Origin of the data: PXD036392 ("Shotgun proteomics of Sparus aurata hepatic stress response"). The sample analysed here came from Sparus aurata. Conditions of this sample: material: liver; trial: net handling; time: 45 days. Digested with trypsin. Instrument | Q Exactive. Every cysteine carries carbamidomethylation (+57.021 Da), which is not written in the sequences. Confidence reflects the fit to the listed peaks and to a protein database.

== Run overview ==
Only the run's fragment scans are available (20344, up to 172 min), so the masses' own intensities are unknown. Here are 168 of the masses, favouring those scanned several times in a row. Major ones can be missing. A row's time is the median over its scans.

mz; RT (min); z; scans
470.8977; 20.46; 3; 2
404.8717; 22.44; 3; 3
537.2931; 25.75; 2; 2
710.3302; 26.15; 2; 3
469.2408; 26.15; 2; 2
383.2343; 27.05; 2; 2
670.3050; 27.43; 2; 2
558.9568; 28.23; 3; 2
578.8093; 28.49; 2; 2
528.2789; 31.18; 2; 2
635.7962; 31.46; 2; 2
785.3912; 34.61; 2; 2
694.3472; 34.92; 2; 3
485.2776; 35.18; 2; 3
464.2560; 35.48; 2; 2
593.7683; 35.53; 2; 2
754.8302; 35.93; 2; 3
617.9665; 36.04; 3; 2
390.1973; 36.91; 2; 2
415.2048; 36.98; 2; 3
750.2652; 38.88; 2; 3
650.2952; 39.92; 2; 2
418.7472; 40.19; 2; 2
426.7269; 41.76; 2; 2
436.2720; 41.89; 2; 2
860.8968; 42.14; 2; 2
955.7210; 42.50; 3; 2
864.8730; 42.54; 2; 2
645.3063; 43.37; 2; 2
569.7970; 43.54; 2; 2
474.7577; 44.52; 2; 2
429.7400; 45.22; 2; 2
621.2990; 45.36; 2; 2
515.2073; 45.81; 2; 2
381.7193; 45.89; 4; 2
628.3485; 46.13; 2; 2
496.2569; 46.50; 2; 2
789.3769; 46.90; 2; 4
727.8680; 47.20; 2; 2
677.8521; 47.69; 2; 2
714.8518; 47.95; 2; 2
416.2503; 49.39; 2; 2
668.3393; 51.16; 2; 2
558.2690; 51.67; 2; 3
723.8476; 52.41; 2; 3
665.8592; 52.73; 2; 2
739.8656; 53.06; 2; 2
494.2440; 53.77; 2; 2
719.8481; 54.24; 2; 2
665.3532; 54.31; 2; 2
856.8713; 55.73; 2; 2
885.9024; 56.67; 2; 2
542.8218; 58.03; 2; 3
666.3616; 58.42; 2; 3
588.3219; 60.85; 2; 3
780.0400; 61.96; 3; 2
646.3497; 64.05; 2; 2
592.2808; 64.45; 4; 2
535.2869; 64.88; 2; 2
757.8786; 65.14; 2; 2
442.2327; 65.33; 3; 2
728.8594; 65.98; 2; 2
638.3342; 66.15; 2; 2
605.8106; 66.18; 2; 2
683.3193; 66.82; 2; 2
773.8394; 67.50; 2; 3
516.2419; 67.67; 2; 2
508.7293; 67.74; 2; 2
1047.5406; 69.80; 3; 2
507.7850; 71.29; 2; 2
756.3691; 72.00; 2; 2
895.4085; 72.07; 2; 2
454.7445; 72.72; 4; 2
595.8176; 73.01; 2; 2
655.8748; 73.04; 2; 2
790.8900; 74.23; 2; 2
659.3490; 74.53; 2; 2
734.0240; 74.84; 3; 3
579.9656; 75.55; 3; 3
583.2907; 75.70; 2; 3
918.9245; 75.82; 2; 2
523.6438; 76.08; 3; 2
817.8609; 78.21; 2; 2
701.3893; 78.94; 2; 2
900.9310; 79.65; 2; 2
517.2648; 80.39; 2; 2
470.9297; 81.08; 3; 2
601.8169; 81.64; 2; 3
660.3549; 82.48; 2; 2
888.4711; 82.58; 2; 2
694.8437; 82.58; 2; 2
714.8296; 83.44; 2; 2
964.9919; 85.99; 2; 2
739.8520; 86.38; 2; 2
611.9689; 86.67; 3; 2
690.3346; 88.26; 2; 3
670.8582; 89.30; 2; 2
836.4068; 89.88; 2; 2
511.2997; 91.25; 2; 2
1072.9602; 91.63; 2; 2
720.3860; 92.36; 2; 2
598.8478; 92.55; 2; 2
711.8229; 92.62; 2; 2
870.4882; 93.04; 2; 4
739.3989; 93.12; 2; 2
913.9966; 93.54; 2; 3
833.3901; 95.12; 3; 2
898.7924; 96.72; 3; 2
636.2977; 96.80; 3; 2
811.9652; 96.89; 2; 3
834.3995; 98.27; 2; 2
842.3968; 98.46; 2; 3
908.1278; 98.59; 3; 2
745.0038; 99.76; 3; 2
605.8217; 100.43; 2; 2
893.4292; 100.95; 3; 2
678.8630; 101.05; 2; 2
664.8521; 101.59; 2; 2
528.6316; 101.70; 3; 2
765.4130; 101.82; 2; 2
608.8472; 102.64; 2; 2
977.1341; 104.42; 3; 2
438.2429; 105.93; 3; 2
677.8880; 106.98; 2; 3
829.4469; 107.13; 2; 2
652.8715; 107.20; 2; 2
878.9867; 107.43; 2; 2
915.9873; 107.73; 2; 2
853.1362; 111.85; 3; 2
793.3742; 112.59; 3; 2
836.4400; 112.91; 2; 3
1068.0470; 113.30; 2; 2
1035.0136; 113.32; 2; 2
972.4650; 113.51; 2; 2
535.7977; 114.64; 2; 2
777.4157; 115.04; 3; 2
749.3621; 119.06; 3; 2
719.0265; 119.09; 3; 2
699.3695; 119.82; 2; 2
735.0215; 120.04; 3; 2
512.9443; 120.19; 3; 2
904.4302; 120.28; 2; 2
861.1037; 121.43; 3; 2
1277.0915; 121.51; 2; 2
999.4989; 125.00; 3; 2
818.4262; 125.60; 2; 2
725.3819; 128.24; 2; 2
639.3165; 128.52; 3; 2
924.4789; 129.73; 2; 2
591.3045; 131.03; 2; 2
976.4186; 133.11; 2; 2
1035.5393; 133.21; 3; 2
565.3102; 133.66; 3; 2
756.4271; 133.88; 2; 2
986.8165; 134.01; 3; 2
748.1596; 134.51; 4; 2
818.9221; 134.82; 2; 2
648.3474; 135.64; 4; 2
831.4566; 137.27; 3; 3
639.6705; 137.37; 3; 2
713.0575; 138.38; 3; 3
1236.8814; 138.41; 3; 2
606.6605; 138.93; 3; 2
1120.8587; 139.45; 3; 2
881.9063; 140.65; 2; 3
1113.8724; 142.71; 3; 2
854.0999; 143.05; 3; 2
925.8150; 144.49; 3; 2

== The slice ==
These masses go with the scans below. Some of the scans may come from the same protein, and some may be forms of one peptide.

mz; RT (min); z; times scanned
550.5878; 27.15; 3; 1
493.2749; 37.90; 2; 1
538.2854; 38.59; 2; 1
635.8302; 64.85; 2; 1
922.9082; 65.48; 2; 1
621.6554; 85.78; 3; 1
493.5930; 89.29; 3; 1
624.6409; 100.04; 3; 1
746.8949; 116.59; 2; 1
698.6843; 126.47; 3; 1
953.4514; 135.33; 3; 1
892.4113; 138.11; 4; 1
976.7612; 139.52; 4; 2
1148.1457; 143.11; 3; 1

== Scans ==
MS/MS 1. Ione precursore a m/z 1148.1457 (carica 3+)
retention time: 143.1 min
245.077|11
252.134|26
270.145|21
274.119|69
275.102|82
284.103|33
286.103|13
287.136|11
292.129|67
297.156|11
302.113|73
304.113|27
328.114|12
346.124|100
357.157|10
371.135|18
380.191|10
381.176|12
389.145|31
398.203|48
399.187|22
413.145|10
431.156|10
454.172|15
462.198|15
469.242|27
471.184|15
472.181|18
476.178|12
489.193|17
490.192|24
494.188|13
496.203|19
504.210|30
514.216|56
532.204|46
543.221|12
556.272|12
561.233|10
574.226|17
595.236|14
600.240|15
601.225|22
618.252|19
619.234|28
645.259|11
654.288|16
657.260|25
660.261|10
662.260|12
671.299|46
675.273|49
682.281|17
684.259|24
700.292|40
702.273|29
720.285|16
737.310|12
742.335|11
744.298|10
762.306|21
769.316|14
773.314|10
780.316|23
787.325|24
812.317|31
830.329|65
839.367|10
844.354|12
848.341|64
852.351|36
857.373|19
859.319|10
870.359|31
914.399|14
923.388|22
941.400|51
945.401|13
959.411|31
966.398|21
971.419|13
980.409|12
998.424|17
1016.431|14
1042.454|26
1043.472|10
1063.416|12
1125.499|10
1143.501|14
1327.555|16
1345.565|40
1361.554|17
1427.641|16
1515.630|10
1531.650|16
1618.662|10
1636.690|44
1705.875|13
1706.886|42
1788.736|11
Suggested sequence: TEDWSTQPATEDWSTAPTAQASDWGGATSDWS
Conf.: 0.90
Source protein: Small ribosomal subunit protein uS2 (rpsa, Q4QY71)
Peak annotations: 292.129 = y2 +WS, 494.188 = y4 +SD, 595.236 = y5 +T, 780.316 = y8 +GGA, 966.398 = y9 +W, 1636.690 = y16, 346.124 = b3 +TED, 532.204 = b4 +W, 619.234 = b5 +S, 720.285 = b6 +T, 848.341 = b7 +Q, 945.401 = b8 +P, 1016.431 = b9 +A, 1361.554 = b12 +TED, 274.119 = y2-H2O, 389.145 = y3-H2O, 476.178 = y4-H2O, 762.306 = y8-H2O, 1063.416 = y10-H2O, 1618.662 = y16-H2O, 328.114 = b3-H2O, 601.225 = b5-H2O, 702.273 = b6-H2O, 830.329 = b7-H2O, 998.424 = b9-H2O, 1788.736 = b16-H2O, 504.210 = a4, 252.134 = internal PAT-H2O, 270.145 = internal PAT, 286.103 = internal TSD-H2O, 287.136 = internal QAS, 297.156 = internal QPA, 304.113 = internal TSD, 398.203 = internal TQPA, 399.187 = internal PATE, 413.145 = internal EDW-H2O, 431.156 = internal EDW, 469.242 = internal PTAQA, 490.192 = internal DWST, 514.216 = internal PATED, 556.272 = internal PTAQAS, 700.292 = internal PATEDW

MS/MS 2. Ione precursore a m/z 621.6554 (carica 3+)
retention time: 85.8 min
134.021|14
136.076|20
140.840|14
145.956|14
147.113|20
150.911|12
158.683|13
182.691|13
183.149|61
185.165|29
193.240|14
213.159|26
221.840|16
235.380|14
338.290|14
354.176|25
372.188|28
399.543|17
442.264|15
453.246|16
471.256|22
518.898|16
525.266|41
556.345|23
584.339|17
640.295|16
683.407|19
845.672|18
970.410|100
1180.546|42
Suggested sequence: VLSGGGLVPIGGSEDTGGYK
Conf.: 0.90
Source protein: Uncharacterized oxidoreductase YjmC-like (LOC115587339, A0A671UD72)
Peak annotations: 147.113 = y1 +K, 525.266 = y5, 640.295 = y6 +D, 970.410 = y10, 1180.546 = y12 +PI, 213.159 = b2 +VL, 471.256 = b6, 584.339 = b7 +L, 683.407 = b8 +V, 453.246 = b6-H2O, 185.165 = a2, 556.345 = a7, 136.076 = imm(Y)

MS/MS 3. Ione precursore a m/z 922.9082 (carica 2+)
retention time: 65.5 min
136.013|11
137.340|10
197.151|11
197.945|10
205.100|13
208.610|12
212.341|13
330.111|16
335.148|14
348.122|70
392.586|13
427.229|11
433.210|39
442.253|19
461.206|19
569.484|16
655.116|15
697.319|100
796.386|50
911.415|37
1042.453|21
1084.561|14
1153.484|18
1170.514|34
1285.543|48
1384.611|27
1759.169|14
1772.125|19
Suggested sequence: MTDIVDQMDVPQHCR
Conf.: 0.99
Source protein: Phytanoyl-CoA dioxygenase domain-containing protein 1 (PHYHD1, A0A671W6S3)
Peak annotations: 335.148 = y2 +CR, 697.319 = y5 +PQH, 796.386 = y6 +V, 911.415 = y7 +D, 1042.453 = y8 +M, 1170.514 = y9 +Q, 1285.543 = y10 +D, 1384.611 = y11 +V, 348.122 = b3 +MTD, 461.206 = b4 +I, 1153.484 = y9-NH3, 330.111 = b3-H2O, 205.100 = a2, 433.210 = a4

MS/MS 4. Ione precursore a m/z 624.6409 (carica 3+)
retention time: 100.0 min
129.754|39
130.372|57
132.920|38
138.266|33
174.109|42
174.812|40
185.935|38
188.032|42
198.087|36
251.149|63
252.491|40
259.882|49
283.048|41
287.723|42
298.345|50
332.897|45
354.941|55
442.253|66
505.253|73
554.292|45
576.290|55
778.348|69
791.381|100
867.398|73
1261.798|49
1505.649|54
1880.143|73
Suggested sequence: HLEWETALTNTAGCLR
Conf.: 0.90
Source protein: Catenin delta 1 (CTNND1, A0A671YXH2)
Peak annotations: 505.253 = y4, 576.290 = y5 +A, 791.381 = y7 +NT, 251.149 = b2 +HL, 867.398 = b7, 778.348 = b6-H2O

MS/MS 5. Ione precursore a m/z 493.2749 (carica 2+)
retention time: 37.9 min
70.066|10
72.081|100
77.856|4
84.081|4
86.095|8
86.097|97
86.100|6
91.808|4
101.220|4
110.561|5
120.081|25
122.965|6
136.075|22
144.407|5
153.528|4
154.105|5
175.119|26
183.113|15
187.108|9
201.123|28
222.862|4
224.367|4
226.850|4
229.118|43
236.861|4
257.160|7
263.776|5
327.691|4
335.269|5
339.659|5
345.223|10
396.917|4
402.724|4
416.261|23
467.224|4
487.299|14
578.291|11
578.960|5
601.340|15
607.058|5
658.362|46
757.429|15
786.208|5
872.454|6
Suggested sequence: LDVGNAAAVR
Conf.: 0.99
Source protein: Serpin peptidase inhibitor, clade A (alpha-1 antiproteinase, antitrypsin), member 1 (SERPINA4, A0A671VHN9)
Peak annotations: 175.119 = y1 +R, 345.223 = y3 +AV, 416.261 = y4 +A, 487.299 = y5 +A, 601.340 = y6 +N, 658.362 = y7 +G, 757.429 = y8 +V, 872.454 = y9 +D, 229.118 = b2 +LD, 257.160 = y2-NH3, 201.123 = a2, 72.081 = imm(V), 86.097 = imm(L/I)

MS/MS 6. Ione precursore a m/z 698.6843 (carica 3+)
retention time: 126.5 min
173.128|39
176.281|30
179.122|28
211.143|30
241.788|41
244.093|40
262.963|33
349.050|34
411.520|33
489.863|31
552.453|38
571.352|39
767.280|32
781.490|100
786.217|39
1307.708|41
Suggested sequence: ENMIGMSFTNTSPLVVPTR
Conf.: 0.60
Source protein: Uncharacterized oxidoreductase YjmC-like (LOC115587339, A0A671UD72), if the peptide is right
Peak annotations: 571.352 = y5, 781.490 = y7 +PL, 244.093 = b2 +EN

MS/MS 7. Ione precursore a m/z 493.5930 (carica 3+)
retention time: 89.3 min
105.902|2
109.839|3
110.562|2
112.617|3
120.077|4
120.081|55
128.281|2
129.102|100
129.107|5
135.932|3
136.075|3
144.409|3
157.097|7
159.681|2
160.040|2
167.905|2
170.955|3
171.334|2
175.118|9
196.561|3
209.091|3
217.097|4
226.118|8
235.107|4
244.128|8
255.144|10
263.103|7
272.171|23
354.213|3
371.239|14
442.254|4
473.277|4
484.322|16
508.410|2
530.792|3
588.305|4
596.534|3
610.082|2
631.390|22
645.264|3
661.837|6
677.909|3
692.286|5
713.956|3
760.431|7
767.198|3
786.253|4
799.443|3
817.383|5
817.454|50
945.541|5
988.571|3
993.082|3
Suggested sequence: GVFDDKGEFIVPR
Conf.: 0.99
Source protein: Phytanoyl-CoA dioxygenase domain-containing protein 1 (PHYHD1, A0A671W6S3)
Peak annotations: 175.118 = y1 +R, 272.171 = y2 +P, 371.239 = y3 +V, 484.322 = y4 +I, 631.390 = y5 +F, 760.431 = y6 +E, 817.454 = y7 +G, 945.541 = y8 +K, 473.277 = y8++, 530.792 = y9++ +D, 588.305 = y10++ +D, 661.837 = y11++ +F, 157.097 = b2 +GV, 255.144 = y2-NH3, 354.213 = y3-NH3, 799.443 = y7-H2O, 129.102 = a2, 235.107 = internal FD-CO, 244.128 = internal DK, 263.103 = internal FD, 120.081 = imm(F)

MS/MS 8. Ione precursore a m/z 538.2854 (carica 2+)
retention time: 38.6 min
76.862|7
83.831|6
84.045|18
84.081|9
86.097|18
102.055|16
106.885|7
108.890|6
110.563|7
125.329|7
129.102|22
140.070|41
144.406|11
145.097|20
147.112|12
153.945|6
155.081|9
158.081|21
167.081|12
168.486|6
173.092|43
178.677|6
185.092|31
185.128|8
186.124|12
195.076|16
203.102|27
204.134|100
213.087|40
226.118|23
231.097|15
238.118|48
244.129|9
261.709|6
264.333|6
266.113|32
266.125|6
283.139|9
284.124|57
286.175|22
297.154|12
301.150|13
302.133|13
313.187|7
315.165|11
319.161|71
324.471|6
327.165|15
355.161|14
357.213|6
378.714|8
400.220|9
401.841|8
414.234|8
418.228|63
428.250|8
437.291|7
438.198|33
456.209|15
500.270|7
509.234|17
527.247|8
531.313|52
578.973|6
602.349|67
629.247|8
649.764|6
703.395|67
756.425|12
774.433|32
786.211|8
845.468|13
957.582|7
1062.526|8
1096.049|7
Suggested sequence: ETAATALVDGK
Conf.: 0.99
Source protein: Uncharacterized oxidoreductase YjmC-like (LOC115587339, A0A671UD72)
Peak annotations: 147.112 = y1 +K, 204.134 = y2 +G, 319.161 = y3 +D, 418.228 = y4 +V, 531.313 = y5 +L, 602.349 = y6 +A, 703.395 = y7 +T, 774.433 = y8 +A, 845.468 = y9 +A, 231.097 = b2 +ET, 302.133 = b3 +A, 129.102 = y1-H2O, 186.124 = y2-H2O, 301.150 = y3-H2O, 400.220 = y4-H2O, 756.425 = y8-H2O, 378.714 = y8-H2O++, 414.234 = y9-H2O++, 213.087 = b2-H2O, 284.124 = b3-H2O, 355.161 = b4-H2O, 456.209 = b5-H2O, 527.247 = b6-H2O, 102.055 = a1, 203.102 = a2, 145.097 = internal TA-CO, 155.081 = internal TA-H2O, 173.092 = internal TA, 185.128 = internal AL, 226.118 = internal TAA-H2O, 244.129 = internal TAA, 286.175 = internal TAL, 315.165 = internal AATA, 357.213 = internal ATAL, 84.045 = imm(E-H2O), 84.081 = imm(K-NH3), 86.097 = imm(L/I)

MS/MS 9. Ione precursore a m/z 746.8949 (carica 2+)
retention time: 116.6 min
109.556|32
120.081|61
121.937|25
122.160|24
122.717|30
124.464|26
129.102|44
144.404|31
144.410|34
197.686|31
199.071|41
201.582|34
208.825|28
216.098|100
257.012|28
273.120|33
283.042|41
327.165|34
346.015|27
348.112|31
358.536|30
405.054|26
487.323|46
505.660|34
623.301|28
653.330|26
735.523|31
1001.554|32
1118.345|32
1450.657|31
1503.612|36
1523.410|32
Suggested sequence: NTGVMFLNEVALGK
Conf.: 0.60
Source protein: Poly [ADP-ribose] polymerase (PARP3, A0A671UE98), if the peptide is right
Peak annotations: 487.323 = y5, 216.098 = b2 +NT, 273.120 = b3 +G, 129.102 = y1-H2O, 199.071 = b2-NH3, 120.081 = imm(F)

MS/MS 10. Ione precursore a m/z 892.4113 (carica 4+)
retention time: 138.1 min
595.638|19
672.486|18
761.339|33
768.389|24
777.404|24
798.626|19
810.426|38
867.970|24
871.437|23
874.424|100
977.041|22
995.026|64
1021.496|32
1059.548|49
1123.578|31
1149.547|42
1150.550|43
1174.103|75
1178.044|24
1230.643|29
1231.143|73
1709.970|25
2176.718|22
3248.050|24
Suggested sequence: not identified

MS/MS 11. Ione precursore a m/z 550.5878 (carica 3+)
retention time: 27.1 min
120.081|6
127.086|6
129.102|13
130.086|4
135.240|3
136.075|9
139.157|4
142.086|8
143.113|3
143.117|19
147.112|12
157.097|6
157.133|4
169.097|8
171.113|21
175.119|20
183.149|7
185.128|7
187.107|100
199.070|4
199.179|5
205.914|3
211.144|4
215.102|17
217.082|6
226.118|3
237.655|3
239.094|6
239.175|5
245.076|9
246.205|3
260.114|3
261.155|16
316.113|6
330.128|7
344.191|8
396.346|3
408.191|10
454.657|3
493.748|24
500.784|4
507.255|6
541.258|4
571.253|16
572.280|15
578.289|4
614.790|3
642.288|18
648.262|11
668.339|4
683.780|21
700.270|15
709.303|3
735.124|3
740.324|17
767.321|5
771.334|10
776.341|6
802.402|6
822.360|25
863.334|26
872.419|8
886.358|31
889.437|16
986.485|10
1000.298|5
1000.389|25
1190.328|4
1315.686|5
Suggested sequence: VALAGTHHYYSCDR
Conf.: 0.99
Source protein: Sterol-4-alpha-carboxylate 3-dehydrogenase, decarboxylating (NSDHL, A0A671VV79)
Peak annotations: 175.119 = y1 +R, 700.270 = y5, 863.334 = y6 +Y, 1000.389 = y7 +H, 648.262 = y10++ +GTH, 683.780 = y11++ +A, 740.324 = y12++ +L, 171.113 = b2 +VA, 143.117 = a2, 136.075 = imm(Y)

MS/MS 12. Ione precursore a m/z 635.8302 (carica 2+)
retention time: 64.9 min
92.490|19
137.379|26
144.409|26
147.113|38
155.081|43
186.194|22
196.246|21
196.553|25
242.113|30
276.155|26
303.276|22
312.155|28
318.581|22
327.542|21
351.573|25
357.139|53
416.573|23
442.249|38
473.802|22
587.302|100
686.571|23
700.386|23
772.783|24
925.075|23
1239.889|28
Suggested sequence: PGSDTIIPDVEK
Conf.: 0.99
Source protein: Peroxiredoxin-1 (prdx2, A0A671XQC7)
Peak annotations: 147.113 = y1 +K, 276.155 = y2 +E, 587.302 = y5 +PDV, 700.386 = y6 +I, 155.081 = b2 +PG, 242.113 = b3 +S, 357.139 = b4 +D, 312.155 = internal PDV

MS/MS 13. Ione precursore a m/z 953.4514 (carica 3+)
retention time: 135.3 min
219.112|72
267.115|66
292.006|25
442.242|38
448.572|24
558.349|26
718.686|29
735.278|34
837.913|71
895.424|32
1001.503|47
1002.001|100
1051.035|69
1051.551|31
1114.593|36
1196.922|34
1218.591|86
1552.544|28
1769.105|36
Suggested sequence: YMQDGYVVLDGLLSAQECDELRQR
Conf.: 0.60
Source protein: Phytanoyl-CoA dioxygenase domain-containing protein 1 (PHYHD1, A0A671W6S3), if the peptide is right
Peak annotations: 837.913 = y14++, 895.424 = y15++ +D, 1001.503 = y17++ +VL, 1051.035 = y18++ +V, 1218.591 = y21++ +DGY, 267.115 = a2, 1002.001 = y17++ isotope

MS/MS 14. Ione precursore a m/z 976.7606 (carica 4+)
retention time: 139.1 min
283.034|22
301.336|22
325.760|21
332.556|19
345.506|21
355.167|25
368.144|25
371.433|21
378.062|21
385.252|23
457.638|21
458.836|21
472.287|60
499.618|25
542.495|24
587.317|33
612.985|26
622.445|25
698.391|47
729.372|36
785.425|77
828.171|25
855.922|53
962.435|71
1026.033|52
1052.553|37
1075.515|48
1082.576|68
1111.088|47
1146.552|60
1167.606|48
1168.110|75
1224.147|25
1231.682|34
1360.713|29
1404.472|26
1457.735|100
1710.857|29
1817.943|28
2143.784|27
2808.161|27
Suggested sequence: LLIVTDPRADHQPLTEASYVNIPTIALCNTDSPLR
Conf.: 0.90
Source protein: Small ribosomal subunit protein uS2 (rpsa, Q4QY71)
Peak annotations: 385.252 = y3 +PLR, 472.287 = y4 +S, 587.317 = y5 +D, 962.435 = y8 +CNT, 1075.515 = y9 +L, 1146.552 = y10 +A, 1457.735 = y13 +PTI, 729.372 = y13++, 1231.682 = b11, 1167.606 = b21++, 1224.147 = b22++ +I, 1168.110 = b21++ isotope

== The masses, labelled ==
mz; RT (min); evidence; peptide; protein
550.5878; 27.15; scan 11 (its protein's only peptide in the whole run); VALAGTHHYYSCDR; NSDHL (rests on one peptide)
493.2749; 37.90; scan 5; LDVGNAAAVR; SERPINA4
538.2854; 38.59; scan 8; ETAATALVDGK; Uncharacterized oxidoreductase YjmC-like (A0A671UD72)
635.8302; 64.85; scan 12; PGSDTIIPDVEK; prdx2
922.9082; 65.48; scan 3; MTDIVDQMDVPQHCR; PHYHD1
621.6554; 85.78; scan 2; VLSGGGLVPIGGSEDTGGYK; Uncharacterized oxidoreductase YjmC-like (A0A671UD72)
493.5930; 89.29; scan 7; GVFDDKGEFIVPR; PHYHD1
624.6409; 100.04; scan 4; HLEWETALTNTAGCLR; CTNND1
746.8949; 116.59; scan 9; NTGVMFLNEVALGK (uncertain); PARP3, if the peptide is right
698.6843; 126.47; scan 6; ENMIGMSFTNTSPLVVPTR (uncertain); Uncharacterized oxidoreductase YjmC-like (A0A671UD72), if the peptide is right
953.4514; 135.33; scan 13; YMQDGYVVLDGLLSAQECDELRQR (uncertain); PHYHD1, if the peptide is right
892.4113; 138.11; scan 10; unlabelled; -
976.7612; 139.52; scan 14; LLIVTDPRADHQPLTEASYVNIPTIALCNTDSPLR; rpsa
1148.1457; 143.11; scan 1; TEDWSTQPATEDWSTAPTAQASDWGGATSDWS; rpsa

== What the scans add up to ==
- Scans 1 and 14: 2 peptides of Small ribosomal subunit protein uS2 (rpsa, Q4QY71). These scans cover residues 121-155 and 273-304 of its 304 residues.
- Scans 2 and 8: 2 peptides of Uncharacterized oxidoreductase YjmC-like (LOC115587339, A0A671UD72). These scans cover residues 75-85 and 217-236 of its 362 residues. Scan 6 may belong here too.
- Scans 3 and 7: 2 peptides of Phytanoyl-CoA dioxygenase domain-containing protein 1 (PHYHD1, A0A671W6S3). These scans cover residues 50-64 and 98-110 of its 302 residues. Scan 13 may belong here too.